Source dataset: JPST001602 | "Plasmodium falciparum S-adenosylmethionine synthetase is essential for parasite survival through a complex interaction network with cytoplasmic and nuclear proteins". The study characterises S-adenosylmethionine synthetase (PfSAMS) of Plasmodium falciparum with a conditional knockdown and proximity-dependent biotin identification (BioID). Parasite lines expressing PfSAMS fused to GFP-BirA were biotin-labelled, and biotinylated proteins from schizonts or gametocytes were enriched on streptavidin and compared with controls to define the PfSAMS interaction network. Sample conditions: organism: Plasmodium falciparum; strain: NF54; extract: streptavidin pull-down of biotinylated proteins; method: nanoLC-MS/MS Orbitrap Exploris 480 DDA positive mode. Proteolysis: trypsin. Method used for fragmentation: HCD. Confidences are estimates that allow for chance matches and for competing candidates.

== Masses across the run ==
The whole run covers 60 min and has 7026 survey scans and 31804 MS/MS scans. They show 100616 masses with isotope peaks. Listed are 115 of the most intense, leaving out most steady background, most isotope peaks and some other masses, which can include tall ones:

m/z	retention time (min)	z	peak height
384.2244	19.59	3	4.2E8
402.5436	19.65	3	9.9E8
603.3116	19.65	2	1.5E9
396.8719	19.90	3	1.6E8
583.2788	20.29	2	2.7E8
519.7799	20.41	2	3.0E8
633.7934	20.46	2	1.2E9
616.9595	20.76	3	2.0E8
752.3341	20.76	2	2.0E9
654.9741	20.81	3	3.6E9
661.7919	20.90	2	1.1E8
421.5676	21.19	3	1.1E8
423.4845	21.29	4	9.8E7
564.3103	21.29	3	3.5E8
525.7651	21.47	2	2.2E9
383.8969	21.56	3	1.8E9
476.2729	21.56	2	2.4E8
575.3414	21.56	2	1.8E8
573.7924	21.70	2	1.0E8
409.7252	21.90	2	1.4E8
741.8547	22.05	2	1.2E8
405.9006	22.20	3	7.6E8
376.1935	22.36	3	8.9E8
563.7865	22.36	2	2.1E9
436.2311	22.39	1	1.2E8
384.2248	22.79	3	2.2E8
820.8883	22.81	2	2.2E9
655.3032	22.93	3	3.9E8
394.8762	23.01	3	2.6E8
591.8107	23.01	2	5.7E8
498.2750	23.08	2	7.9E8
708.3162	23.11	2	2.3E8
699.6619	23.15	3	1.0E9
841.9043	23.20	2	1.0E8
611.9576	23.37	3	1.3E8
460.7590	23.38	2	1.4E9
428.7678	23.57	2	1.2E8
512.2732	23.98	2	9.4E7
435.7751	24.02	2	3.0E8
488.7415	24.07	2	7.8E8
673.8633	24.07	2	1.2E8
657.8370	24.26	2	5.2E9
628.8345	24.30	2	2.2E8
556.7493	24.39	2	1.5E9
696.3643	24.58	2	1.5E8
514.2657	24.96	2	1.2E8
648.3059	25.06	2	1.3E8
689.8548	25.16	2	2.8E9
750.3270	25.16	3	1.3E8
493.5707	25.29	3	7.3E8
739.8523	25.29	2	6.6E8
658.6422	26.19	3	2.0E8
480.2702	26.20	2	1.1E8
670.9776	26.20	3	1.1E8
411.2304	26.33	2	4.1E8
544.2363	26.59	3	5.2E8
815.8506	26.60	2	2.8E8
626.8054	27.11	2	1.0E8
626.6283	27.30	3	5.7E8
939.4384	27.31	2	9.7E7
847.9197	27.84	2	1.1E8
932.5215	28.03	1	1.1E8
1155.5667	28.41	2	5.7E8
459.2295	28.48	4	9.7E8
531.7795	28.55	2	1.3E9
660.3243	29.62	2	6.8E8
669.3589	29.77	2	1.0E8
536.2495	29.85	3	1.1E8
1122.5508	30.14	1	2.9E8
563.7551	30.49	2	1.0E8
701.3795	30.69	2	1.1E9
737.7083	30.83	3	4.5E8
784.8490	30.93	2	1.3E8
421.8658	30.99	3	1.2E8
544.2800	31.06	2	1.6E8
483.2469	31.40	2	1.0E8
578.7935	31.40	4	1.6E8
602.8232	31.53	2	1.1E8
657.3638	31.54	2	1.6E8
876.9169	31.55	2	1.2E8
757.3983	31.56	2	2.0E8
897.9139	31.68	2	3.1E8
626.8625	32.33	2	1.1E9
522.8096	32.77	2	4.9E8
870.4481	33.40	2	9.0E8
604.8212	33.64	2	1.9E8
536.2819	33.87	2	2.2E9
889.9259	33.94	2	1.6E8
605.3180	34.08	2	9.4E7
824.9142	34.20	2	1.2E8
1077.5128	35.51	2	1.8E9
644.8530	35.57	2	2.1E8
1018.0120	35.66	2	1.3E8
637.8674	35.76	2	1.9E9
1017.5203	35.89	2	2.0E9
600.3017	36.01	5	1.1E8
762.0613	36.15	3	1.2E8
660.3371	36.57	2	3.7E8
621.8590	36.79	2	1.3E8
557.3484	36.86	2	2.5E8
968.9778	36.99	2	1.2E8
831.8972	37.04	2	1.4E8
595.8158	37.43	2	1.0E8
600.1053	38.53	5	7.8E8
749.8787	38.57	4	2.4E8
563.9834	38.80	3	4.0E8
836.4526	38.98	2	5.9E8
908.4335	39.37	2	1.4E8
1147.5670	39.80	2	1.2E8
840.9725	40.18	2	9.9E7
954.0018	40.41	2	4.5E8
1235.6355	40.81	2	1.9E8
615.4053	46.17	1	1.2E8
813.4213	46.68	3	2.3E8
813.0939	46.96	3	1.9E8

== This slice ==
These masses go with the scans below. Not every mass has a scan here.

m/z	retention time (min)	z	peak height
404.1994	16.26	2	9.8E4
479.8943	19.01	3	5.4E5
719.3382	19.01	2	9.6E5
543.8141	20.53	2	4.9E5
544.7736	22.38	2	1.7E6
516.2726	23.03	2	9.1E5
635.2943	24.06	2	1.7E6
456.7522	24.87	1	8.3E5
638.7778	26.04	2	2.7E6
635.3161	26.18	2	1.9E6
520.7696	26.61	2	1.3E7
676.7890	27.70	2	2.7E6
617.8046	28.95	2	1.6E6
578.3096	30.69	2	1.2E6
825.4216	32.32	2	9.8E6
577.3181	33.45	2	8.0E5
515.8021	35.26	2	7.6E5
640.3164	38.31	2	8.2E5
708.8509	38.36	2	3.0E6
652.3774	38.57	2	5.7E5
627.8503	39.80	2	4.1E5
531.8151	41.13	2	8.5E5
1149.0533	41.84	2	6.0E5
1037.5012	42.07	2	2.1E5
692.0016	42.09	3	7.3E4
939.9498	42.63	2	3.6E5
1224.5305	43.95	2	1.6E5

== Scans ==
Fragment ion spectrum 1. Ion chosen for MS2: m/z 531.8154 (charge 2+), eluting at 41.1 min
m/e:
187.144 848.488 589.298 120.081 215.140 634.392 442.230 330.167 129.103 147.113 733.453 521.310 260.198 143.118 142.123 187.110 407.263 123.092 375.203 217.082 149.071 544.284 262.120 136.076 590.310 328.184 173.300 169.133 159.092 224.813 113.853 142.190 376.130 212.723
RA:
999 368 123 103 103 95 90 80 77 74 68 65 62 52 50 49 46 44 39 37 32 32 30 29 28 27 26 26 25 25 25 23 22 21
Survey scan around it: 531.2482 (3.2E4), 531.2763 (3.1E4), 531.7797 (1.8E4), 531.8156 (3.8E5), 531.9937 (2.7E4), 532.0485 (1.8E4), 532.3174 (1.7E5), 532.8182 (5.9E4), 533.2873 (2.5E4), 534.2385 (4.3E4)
Interpretation: TIDVLNFLK
Certainty: 99%
Fragment ions: a2 (187.144), y7 (848.488), imm F (120.081), b2 (215.140), y5 (634.392), int DVLN (442.230), b3 (330.167), y1-H2O (129.103), y1 (147.113), y6 (733.453), y4 (521.310), y2 (260.198), y3 (407.263), int LNF (375.203), int NF (262.120)

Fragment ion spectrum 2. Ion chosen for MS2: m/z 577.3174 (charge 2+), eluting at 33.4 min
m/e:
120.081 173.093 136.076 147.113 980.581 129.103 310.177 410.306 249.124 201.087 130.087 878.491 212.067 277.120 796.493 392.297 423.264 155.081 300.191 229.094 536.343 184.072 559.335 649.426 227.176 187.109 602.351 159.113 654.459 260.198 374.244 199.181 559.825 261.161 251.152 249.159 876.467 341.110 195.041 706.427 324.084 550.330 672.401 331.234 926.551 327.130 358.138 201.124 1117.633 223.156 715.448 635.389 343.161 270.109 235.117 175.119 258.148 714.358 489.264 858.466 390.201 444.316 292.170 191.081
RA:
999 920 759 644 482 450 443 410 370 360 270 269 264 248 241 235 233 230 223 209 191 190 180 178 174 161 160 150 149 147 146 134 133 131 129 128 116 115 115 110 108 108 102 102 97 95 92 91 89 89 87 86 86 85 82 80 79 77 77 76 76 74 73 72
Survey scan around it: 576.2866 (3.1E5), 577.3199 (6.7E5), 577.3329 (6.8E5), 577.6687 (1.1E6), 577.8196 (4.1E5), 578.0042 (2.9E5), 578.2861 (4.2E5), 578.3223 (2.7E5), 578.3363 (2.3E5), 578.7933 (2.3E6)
Interpretation: NNEFLLIYK
Certainty: 99%
Fragment ions: imm F (120.081), imm Y (136.076), y1 (147.113), y1-H2O (129.103), y2 (310.177), y1-NH3 (130.087), b2-NH3 (212.067), y6 (796.493), y3 (423.264), b2 (229.094), y4 (536.343), y5 (649.426), int FLL (374.244), b3-NH3 (341.110), b3 (358.138), b6-NH3 (714.358), int EFL (390.201)
Looks chimeric with: AESVIIHPNDPILALK (3+), giving b2 (201.087), y2 (260.198), y3 (331.234), y4 (444.316), y6 (654.459), y9 (980.581), y10 (1117.633)

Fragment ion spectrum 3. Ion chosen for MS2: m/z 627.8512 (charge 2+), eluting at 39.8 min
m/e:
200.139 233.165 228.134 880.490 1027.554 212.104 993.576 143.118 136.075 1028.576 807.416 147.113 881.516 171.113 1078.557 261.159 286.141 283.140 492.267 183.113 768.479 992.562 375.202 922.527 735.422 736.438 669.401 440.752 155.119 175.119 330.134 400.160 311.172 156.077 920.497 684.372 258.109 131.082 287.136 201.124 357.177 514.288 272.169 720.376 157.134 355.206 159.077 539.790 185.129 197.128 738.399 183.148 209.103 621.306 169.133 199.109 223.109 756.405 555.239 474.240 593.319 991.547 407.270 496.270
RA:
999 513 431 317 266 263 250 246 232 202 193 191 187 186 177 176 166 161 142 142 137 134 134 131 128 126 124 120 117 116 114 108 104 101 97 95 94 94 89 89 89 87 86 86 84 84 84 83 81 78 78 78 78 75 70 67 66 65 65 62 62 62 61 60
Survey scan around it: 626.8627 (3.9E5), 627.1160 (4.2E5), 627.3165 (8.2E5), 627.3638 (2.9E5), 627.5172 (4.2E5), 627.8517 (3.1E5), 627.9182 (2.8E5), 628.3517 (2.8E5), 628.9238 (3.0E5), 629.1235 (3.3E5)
Interpretation: NIFPVNYFIK
Certainty: 95%
Fragment ions: a2 (200.139), b2 (228.134), y7 (880.490), y8 (1027.554), imm Y (136.075), y1 (147.113), b3 (375.202), y7++ (440.752), int PVN (311.172), y5 (684.372), y8++ (514.288), int PVNYF (621.306), y3 (407.270)

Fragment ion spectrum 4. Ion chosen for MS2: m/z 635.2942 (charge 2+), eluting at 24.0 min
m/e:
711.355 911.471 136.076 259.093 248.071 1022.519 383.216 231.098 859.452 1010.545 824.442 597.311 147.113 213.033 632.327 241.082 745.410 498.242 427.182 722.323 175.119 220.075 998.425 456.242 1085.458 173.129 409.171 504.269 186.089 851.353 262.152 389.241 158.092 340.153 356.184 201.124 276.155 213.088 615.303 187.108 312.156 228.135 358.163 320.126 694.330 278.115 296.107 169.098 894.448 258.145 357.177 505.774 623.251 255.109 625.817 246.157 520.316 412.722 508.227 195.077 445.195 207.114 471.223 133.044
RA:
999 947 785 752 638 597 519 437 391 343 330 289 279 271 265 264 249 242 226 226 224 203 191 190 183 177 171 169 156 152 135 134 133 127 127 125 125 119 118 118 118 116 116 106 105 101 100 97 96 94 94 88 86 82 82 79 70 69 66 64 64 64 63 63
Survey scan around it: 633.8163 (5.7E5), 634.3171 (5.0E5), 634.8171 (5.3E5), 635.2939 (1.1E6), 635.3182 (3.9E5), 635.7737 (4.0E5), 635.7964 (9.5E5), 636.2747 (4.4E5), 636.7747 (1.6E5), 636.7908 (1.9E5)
Interpretation: SC[+57.0215]YNIQDLEK
Certainty: 99%
Fragment ions: imm Y (136.076), b2 (248.071), y8 (1022.519), y7 (859.452), y1 (147.113), y5 (632.327), y6 (745.410), a2 (220.075), y4 (504.269), y3 (389.241), int DLE-H2O (340.153), y2 (276.155), y5-NH3 (615.303), int DLE (358.163), y2-H2O (258.145), int IQD (357.177), int NIQD (471.223), imm C(cam) (133.044)

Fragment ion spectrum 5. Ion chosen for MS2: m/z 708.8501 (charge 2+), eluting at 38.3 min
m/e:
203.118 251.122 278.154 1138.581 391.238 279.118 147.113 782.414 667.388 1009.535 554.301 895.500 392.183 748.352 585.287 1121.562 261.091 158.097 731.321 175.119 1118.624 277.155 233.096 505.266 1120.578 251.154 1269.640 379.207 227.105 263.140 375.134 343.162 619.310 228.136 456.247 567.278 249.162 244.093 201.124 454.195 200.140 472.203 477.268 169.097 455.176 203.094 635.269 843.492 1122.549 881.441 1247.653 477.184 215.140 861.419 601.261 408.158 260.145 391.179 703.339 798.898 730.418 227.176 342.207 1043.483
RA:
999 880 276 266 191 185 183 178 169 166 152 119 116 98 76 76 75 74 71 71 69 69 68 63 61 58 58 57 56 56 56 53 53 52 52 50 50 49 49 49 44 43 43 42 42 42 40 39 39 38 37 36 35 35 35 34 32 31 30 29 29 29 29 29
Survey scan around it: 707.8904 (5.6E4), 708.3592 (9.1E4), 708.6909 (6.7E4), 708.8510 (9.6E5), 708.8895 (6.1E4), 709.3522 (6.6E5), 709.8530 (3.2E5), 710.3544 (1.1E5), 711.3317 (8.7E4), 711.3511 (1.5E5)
Interpretation: FMENLDLYIMK
Certainty: 99%
Fragment ions: a2 (251.122), y2 (278.154), y9 (1138.581), y3 (391.238), b2 (279.118), y1 (147.113), y6 (782.414), y5 (667.388), y8 (1009.535), y4 (554.301), y7 (895.500), int DLY (392.183), y9-NH3 (1121.562), int ME (261.091), int LY (277.155), int ME-CO (233.096), y8++ (505.266), y9-H2O (1120.578), y10 (1269.640), int MEN (375.134), int NLD (343.162), int NL (228.136), int NLDL (456.247), int LY-CO (249.162), int EN (244.093), int NL-CO (200.140), int ENLD (472.203), b3 (408.158), y2-H2O (260.145)

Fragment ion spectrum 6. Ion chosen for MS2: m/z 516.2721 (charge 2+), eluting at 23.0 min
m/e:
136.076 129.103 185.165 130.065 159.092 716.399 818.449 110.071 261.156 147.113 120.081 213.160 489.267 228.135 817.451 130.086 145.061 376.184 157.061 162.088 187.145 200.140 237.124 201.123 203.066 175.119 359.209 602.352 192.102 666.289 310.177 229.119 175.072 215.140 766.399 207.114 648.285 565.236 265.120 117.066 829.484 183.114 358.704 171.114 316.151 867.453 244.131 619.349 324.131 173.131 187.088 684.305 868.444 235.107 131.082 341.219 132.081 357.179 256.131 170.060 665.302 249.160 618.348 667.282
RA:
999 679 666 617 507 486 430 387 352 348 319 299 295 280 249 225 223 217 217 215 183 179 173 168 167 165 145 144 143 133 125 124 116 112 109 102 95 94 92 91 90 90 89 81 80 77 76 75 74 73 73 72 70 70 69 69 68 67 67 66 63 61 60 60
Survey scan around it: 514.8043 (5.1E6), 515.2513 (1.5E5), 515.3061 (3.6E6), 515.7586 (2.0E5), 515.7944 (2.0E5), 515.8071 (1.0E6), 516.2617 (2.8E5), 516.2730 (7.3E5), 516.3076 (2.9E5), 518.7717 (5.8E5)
Interpretation: SDINIIDNK
Certainty: 99%
Fragment ions: y1-H2O (129.103), y6 (716.399), y2 (261.156), y1 (147.113), y4 (489.267), y1-NH3 (130.086), y3 (376.184), b2 (203.066), y5 (602.352), a2 (175.072), y7 (829.484), y6++ (358.704), b3 (316.151), y2-NH3 (244.131), int INI (341.219)

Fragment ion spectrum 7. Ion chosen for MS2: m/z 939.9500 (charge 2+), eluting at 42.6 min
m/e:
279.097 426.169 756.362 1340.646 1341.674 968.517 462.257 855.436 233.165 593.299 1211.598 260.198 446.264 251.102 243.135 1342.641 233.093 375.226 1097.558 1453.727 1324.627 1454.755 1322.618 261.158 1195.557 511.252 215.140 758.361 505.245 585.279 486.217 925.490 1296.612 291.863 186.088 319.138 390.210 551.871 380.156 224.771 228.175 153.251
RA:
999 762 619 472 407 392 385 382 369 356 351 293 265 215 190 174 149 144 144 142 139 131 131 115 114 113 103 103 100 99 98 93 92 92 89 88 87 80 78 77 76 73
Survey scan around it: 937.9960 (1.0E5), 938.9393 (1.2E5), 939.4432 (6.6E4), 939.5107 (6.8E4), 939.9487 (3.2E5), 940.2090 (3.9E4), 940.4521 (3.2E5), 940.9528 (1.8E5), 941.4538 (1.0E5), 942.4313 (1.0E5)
Interpretation: YDFIENELVYMSDLK
Certainty: 99%
Fragment ions: b2 (279.097), b3 (426.169), y6 (756.362), y11 (1340.646), y8 (968.517), y4 (462.257), y7 (855.436), y5 (593.299), y10 (1211.598), y2 (260.198), a2 (251.102), int IE (243.135), y3 (375.226), y9 (1097.558), y12 (1453.727), int IE-CO (215.140)

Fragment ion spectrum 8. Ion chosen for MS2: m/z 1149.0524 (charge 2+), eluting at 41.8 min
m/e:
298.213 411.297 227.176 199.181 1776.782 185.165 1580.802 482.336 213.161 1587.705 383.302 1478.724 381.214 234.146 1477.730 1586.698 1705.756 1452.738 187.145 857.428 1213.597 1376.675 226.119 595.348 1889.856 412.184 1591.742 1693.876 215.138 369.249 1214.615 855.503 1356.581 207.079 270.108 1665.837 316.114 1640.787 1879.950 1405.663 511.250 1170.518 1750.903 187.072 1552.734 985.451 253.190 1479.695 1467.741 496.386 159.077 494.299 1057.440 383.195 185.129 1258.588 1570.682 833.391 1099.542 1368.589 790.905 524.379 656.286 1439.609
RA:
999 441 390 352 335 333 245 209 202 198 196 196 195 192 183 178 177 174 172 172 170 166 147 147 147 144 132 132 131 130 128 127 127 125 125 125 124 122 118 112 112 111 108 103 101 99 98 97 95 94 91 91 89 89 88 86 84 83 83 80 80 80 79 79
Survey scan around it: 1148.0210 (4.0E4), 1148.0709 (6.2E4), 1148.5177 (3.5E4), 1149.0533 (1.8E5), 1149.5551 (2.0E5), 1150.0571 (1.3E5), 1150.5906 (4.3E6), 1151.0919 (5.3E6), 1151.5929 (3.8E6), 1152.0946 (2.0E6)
Interpretation: LVEGEEYTYDNEFLTIFSK
Certainty: 99%
Fragment ions: a2 (185.165), b2 (213.161), y12 13C (1478.724), y3 (381.214), y2 (234.146), y12 (1477.730), y11 (1376.675), y5 (595.348), y7 (855.503), y13 (1640.787), y4 (494.299)

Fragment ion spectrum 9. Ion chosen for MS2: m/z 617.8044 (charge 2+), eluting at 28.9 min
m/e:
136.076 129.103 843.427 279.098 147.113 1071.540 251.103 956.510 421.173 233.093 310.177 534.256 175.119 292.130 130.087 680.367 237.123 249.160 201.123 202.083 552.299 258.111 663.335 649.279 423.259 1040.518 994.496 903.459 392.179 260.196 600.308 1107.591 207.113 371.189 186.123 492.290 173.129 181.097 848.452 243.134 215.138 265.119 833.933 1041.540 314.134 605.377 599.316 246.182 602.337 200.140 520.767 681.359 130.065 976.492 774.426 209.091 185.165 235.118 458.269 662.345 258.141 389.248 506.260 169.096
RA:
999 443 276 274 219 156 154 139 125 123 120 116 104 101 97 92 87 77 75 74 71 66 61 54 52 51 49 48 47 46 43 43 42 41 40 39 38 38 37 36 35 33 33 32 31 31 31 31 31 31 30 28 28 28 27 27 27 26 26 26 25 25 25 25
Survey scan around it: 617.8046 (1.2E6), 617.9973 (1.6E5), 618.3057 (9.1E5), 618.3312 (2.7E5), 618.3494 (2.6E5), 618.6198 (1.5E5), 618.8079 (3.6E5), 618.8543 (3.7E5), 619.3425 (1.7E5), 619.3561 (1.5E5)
Interpretation: YDIYQEIYK
Certainty: 99%
Fragment ions: imm Y (136.076), y1-H2O (129.103), y6 (843.427), b2 (279.098), y1 (147.113), y8 (1071.540), a2 (251.103), y7 (956.510), int YQE (421.173), y2 (310.177), int IYQE (534.256), int YQ (292.130), y1-NH3 (130.087), y5 (680.367), y4 (552.299), int QE (258.111), y5-NH3 (663.335), y3 (423.259), b3 (392.179), int EI (243.134), int EI-CO (215.138), y5-H2O (662.345)

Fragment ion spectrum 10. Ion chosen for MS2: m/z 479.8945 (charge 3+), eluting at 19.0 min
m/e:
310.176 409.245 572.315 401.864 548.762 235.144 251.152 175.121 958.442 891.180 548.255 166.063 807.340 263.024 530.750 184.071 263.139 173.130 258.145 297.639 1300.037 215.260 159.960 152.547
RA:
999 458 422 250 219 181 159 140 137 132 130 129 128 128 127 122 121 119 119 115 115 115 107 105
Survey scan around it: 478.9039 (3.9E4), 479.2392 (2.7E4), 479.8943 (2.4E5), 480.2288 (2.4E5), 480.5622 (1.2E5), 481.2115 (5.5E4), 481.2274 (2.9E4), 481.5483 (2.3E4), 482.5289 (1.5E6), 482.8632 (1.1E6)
Interpretation: NDLHEEQYVYK
Certainty: 99%
Fragment ions: y2 (310.176), y3 (409.245), y4 (572.315), int YV-CO (235.144), int LH (251.152), y7 (958.442), y8++ (548.255), int YV (263.139)

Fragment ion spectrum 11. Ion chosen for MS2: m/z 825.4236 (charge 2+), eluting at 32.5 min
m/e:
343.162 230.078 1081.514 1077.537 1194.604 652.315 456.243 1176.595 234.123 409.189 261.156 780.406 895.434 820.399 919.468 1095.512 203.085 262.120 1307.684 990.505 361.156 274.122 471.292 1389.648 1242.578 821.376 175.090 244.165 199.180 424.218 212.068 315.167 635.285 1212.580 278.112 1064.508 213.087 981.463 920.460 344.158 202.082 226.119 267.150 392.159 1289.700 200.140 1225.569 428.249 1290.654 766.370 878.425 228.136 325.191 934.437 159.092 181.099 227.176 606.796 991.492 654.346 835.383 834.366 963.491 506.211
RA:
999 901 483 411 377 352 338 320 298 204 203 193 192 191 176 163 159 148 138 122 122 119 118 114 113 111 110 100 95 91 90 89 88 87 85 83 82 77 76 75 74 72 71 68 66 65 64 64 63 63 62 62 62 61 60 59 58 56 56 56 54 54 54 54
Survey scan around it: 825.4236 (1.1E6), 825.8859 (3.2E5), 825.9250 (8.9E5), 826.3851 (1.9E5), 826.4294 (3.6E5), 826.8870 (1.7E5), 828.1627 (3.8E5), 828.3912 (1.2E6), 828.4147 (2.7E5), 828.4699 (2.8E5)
Interpretation: DNLLIWDKPMYNK
Certainty: 99%
Fragment ions: b3 (343.162), b2 (230.078), y8 (1081.514), y9 (1194.604), y5 (652.315), b4 (456.243), y9-H2O (1176.595), y2 (261.156), y6 (780.406), y7 (895.434), y10 (1307.684), int LL-CO (199.180), y3 (424.218), b2-H2O (212.068), a3 (315.167), y5-NH3 (635.285), int YN (278.112), a2 (202.082), int NL-CO (200.140), a4 (428.249), y10-NH3 (1290.654), int NL (228.136), imm W (159.092), int LL (227.176), y10++ (654.346), int PMYN (506.211)
Looks chimeric with: NFFFNNTYDNINK (2+), giving b2 (262.120), b3 (409.189), y6 (766.370), y8 (981.463), y9 (1095.512), y10 (1242.578), y11 (1389.648)

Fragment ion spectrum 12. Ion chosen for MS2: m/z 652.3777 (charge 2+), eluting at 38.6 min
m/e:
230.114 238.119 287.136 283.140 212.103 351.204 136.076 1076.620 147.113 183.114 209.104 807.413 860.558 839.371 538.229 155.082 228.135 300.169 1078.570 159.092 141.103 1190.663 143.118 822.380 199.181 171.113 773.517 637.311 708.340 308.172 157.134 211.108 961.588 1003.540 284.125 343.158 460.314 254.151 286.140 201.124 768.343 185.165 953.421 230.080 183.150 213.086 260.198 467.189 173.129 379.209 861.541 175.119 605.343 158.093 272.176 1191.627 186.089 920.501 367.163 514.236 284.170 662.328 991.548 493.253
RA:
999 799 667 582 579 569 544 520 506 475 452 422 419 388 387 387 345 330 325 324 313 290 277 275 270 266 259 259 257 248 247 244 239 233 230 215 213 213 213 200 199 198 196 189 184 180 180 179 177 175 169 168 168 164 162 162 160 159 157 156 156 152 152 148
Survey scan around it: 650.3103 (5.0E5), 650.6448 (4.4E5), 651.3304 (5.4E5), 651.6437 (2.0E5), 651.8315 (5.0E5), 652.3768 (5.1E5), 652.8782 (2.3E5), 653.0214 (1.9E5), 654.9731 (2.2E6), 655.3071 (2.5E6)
Interpretation: LNDTSSLLSLIK
Certainty: 99%
Fragment ions: y10 (1076.620), y1 (147.113), y8 (860.558), b2 (228.135), y11 (1190.663), y7 (773.517), b2-NH3 (211.108), y9 (961.588), b3 (343.158), y4 (460.314), y2 (260.198)

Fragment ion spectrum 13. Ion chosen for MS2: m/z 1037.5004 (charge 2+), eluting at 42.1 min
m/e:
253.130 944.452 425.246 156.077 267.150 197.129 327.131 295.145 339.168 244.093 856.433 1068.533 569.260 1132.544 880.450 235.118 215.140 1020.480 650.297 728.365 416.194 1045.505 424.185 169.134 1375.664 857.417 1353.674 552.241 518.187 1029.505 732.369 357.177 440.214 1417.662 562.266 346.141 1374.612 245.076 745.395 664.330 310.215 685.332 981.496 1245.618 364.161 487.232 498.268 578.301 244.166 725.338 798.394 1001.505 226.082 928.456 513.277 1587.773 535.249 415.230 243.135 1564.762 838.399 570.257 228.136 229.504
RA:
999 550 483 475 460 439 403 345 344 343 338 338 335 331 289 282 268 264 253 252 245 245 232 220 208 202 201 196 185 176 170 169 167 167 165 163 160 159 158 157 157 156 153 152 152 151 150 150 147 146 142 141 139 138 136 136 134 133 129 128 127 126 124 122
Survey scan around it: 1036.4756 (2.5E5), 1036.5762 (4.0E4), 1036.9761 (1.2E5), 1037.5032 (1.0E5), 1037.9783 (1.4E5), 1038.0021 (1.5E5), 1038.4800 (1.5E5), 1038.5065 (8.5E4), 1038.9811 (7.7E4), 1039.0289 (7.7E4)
Interpretation: ELNETISTFEFIYAYPH
Certainty: 98%
Fragment ions: y2 (253.130), y1 (156.077), b3-H2O (339.168), b5-H2O (569.260), y2-H2O (235.118), a2 (215.140), y5 (650.297), y3 (416.194), int FEF (424.185), b3 (357.177), y4 (487.232), b13 (1587.773), b2 (243.135)

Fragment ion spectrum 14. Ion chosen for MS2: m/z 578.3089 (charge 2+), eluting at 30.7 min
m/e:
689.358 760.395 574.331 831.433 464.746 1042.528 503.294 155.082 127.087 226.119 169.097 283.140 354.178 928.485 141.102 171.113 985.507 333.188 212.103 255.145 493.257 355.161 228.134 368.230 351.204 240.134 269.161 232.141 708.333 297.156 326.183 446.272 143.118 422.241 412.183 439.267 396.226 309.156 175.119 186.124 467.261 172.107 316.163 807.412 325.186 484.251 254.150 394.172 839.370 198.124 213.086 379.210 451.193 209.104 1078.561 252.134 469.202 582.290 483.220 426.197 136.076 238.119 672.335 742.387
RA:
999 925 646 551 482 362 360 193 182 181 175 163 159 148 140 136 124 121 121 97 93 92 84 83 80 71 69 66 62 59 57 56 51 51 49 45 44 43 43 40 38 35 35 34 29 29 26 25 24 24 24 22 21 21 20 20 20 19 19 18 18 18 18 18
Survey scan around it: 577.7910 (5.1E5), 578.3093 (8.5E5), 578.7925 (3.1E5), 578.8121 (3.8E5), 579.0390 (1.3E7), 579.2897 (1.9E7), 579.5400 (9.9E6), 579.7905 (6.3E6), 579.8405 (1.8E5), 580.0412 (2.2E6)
Interpretation: LGGPAADAGLTGR
Certainty: 99%
Fragment ions: y7 (689.358), y8 (760.395), y6 (574.331), y9 (831.433), y10++ (464.746), y12 (1042.528), y5 (503.294), int GP (155.082), int GP-CO (127.087), int GPA (226.119), int PA (169.097), int GGPA (283.140), y10 (928.485), int PA-CO (141.102), b2 (171.113), y11 (985.507), y3 (333.188), int GGP (212.103), y11++ (493.257), int PAAD (355.161), b3 (228.134), a5 (368.230), int PAA (240.134), y2 (232.141), int GPAA (297.156), y4 (446.272), a2 (143.118), a6 (439.267), b5 (396.226), y1 (175.119), b6 (467.261), y3-NH3 (316.163), b4 (325.186), y11-H2O++ (484.251), b7 (582.290), int PAADAG (483.220), int PAADA (426.197), y7-NH3 (672.335), y8-H2O (742.387)

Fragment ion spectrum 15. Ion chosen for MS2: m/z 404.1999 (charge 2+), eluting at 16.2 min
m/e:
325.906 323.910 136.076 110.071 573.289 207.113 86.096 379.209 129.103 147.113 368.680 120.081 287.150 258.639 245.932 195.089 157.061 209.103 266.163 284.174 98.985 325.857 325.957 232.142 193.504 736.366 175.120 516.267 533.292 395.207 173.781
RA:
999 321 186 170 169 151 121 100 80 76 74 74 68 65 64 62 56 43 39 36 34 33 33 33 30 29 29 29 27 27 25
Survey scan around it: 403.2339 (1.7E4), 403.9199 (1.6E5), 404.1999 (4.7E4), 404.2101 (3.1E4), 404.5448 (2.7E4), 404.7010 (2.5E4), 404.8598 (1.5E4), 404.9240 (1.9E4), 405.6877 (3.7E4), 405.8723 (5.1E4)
Interpretation: no confident match

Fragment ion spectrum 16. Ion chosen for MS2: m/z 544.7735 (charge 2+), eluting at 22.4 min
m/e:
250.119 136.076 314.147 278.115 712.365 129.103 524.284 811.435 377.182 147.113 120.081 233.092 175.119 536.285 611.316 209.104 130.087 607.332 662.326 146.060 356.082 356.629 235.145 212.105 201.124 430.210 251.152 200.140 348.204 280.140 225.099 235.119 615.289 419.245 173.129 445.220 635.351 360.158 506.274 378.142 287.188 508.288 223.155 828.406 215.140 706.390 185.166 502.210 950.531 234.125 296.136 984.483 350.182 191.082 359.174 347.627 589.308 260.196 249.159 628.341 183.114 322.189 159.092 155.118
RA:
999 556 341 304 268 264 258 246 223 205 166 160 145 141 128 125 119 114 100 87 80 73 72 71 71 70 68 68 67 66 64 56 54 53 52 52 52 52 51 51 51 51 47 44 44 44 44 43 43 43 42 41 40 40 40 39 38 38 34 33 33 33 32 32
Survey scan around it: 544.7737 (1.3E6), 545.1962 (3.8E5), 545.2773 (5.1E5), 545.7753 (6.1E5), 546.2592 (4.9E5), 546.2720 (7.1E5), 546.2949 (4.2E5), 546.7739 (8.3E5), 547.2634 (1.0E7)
Interpretation: NYVTSPLHAS
Certainty: 99%
Fragment ions: a2 (250.119), imm Y (136.076), y3 (314.147), b2 (278.115), y7 (712.365), y5 (524.284), y8 (811.435), b3 (377.182), y6 (611.316), int HA (209.104), int VT (201.124), int LH (251.152), int PLH (348.204), int PLHA (419.245), int VT-CO (173.129), b3-NH3 (360.158), y5-H2O (506.274), int LH-CO (223.155), y3-H2O (296.136), b3-H2O (359.174), int VT-H2O (183.114), int LHA (322.189)

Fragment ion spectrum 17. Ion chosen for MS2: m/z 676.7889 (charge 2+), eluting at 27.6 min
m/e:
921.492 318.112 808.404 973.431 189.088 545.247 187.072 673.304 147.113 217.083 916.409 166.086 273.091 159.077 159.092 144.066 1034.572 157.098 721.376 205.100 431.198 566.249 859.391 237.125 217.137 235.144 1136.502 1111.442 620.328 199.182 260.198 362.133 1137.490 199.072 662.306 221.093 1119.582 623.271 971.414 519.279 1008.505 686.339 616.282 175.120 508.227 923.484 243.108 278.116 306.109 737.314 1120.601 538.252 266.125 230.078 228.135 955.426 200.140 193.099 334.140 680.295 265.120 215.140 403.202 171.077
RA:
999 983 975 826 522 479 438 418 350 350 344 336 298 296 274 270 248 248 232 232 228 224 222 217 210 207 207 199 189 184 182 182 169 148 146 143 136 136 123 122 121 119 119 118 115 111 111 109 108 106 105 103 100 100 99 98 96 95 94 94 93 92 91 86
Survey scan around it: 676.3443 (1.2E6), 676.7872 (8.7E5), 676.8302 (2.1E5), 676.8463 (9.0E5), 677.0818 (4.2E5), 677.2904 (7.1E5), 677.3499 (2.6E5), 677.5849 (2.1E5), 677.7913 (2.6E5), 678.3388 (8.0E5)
Interpretation: unassigned

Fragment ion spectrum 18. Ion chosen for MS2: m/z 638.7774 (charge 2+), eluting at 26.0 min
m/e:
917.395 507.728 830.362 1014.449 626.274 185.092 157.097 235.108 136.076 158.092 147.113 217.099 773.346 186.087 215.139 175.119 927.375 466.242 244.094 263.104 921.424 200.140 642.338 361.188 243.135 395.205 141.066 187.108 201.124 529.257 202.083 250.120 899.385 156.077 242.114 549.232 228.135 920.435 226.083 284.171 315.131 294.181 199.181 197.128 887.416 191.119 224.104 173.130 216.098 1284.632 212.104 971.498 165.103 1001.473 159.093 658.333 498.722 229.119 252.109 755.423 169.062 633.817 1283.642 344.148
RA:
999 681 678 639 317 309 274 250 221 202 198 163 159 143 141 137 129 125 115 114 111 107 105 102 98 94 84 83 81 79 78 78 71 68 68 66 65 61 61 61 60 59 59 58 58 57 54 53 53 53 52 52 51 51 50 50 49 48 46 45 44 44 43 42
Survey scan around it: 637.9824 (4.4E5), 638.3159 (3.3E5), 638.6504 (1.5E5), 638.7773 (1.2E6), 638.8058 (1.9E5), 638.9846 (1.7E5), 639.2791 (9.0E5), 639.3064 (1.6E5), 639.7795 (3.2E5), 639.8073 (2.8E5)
Interpretation: FDPSGFC[+57.0215]AGYR
Certainty: 99%
Fragment ions: y8 (917.395), y9++ (507.728), y7 (830.362), y9 (1014.449), y5 (626.274), int PS (185.092), int PS-CO (157.097), a2 (235.108), imm Y (136.076), y1-NH3 (158.092), y6 (773.346), y1 (175.119), y4 (466.242), b2 (263.104), y3 (395.205), y8-H2O (899.385), int PSG (242.114), int PSG-H2O (224.104), y1-NH3 13C (159.093), y9-H2O++ (498.722)
Looks chimeric with: NAENISPNTTDLIMNHK (3+), giving y1 (147.113), b2 (186.087), y2 (284.171), b3 (315.131), y4 (529.257), y5 (642.338), y6 (755.423), y8 (971.498), y11 (1283.642)

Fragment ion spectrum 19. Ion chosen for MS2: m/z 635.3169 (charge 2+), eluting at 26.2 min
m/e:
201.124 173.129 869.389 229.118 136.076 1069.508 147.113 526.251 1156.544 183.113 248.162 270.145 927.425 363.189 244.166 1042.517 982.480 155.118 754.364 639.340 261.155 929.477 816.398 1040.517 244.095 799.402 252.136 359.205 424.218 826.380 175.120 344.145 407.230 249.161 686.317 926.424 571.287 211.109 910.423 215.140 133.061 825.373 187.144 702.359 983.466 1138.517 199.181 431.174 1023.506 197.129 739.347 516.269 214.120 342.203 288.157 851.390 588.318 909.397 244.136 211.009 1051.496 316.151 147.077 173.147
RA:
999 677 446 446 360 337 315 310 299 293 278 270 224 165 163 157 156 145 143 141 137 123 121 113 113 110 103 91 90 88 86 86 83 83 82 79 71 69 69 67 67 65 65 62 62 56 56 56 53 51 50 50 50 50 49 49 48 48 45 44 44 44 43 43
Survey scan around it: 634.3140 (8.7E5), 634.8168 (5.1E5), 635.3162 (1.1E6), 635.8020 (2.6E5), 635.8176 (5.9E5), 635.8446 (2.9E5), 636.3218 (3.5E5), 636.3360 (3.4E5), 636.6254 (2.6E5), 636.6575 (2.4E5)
Interpretation: LSSIDDIYDTK
Certainty: 99%
Fragment ions: b2 (201.124), a2 (173.129), y7 (869.389), imm Y (136.076), y9 (1069.508), y1 (147.113), y4 (526.251), y10 (1156.544), b2-H2O (183.113), y2 (248.162), b3-H2O (270.145), y3 (363.189), y8 (982.480), y6 (754.364), y5 (639.340), b5 (516.269), b3 (288.157), y7-H2O (851.390), y9-H2O (1051.496), int SID (316.151)
Looks chimeric with: EVDQLDFYNK (2+), giving b2 (229.118), y2 (261.155), b3 (344.145), y3 (424.218), y4 (571.287), y5 (686.317), y6 (799.402)

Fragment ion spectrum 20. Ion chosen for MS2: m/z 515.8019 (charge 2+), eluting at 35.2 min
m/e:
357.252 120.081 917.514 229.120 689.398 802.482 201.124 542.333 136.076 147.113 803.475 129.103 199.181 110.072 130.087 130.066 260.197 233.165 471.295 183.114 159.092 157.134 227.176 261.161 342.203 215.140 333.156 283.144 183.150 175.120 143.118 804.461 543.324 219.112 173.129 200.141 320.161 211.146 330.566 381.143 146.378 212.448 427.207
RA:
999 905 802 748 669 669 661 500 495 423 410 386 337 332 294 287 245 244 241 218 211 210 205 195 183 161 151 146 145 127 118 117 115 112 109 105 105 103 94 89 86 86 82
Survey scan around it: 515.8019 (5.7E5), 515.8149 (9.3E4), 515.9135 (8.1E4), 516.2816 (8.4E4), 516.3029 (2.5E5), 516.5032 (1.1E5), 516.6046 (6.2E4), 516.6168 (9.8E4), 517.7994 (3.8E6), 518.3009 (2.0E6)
Interpretation: IDLFANPLK
Certainty: 99%
Fragment ions: y3 (357.252), imm F (120.081), y8 (917.514), b2 (229.120), y6 (689.398), y7 (802.482), a2 (201.124), y5 (542.333), y1 (147.113), y1-H2O (129.103), y1-NH3 (130.087), y2 (260.197), int LF-CO (233.165), y4 (471.295), int LF (261.161), b3 (342.203), int FAN (333.156), int ANP (283.144), int PL-CO (183.150), int FA (219.112), int PL (211.146)

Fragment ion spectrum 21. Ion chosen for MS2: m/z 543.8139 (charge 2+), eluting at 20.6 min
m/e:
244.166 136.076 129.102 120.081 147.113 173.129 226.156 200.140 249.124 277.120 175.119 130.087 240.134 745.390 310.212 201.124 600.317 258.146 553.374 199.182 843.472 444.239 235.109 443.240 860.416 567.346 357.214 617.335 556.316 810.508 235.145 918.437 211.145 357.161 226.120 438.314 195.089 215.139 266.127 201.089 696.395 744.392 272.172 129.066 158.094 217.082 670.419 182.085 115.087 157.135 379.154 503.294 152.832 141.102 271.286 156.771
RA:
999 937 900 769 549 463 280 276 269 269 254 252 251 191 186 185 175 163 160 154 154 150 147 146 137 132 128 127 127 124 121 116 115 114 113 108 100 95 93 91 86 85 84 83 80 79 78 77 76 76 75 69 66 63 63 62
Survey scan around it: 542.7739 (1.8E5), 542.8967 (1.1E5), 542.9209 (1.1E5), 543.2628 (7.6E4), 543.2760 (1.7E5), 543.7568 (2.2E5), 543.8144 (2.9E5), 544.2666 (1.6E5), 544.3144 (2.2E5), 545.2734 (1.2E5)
Interpretation: FEEKPLVPK
Certainty: 80%
Runners-up: something else (20%)
Fragment ions: y2 (244.166), y1-H2O (129.102), imm F (120.081), y1 (147.113), y2-H2O (226.156), a2 (249.124), b2 (277.120), y1-NH3 (130.087), int PLV (310.212), y5 (553.374), b7 (843.472), y7 (810.508), b6 (744.392)

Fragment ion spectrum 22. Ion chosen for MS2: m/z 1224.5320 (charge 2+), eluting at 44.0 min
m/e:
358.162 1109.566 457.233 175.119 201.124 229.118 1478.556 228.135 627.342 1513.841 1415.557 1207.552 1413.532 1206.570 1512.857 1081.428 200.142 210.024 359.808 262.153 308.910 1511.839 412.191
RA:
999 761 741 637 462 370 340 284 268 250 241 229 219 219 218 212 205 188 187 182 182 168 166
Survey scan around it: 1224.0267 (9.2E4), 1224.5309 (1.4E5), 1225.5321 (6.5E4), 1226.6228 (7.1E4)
Interpretation: no peptide assigned

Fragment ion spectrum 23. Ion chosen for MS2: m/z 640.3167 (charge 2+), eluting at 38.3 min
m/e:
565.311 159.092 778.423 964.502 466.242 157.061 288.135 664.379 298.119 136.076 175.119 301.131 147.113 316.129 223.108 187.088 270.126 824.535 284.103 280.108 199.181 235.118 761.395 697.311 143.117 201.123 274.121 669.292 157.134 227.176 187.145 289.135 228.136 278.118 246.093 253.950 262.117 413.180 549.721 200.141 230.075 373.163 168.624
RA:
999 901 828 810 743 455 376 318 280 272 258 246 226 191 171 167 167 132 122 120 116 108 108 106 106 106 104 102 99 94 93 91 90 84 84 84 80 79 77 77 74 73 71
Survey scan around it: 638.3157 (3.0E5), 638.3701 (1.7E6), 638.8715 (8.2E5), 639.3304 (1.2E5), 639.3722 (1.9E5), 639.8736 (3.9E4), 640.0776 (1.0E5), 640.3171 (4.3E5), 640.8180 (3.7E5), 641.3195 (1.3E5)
Interpretation: EWWNVVGSFR
Certainty: 99%
Fragment ions: y5 (565.311), imm W (159.092), y7 (778.423), y8 (964.502), y4 (466.242), a2 (288.135), y6 (664.379), b2-H2O (298.119), y1 (175.119), int WN (301.131), b2 (316.129), y7-NH3 (761.395), b5-H2O (697.311)

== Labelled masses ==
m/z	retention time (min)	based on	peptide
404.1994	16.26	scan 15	unknown
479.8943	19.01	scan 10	NDLHEEQYVYK
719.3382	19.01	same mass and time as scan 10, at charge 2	NDLHEEQYVYK
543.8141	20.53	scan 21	FEEKPLVPK (uncertain)
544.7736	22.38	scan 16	NYVTSPLHAS
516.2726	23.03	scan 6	SDINIIDNK
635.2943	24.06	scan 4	SC[+57.0215]YNIQDLEK
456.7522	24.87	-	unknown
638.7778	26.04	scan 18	FDPSGFC[+57.0215]AGYR
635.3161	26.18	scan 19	LSSIDDIYDTK
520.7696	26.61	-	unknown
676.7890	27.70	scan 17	unknown
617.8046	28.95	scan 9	YDIYQEIYK
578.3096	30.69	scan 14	LGGPAADAGLTGR
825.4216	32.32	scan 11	DNLLIWDKPMYNK
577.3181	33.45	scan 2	NNEFLLIYK
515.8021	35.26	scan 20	IDLFANPLK
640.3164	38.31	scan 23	EWWNVVGSFR
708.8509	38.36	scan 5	FMENLDLYIMK
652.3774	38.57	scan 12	LNDTSSLLSLIK
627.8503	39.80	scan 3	NIFPVNYFIK
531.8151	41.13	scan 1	TIDVLNFLK
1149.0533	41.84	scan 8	LVEGEEYTYDNEFLTIFSK
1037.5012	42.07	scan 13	ELNETISTFEFIYAYPH
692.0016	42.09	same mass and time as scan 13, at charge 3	ELNETISTFEFIYAYPH
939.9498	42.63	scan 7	YDFIENELVYMSDLK
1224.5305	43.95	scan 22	unknown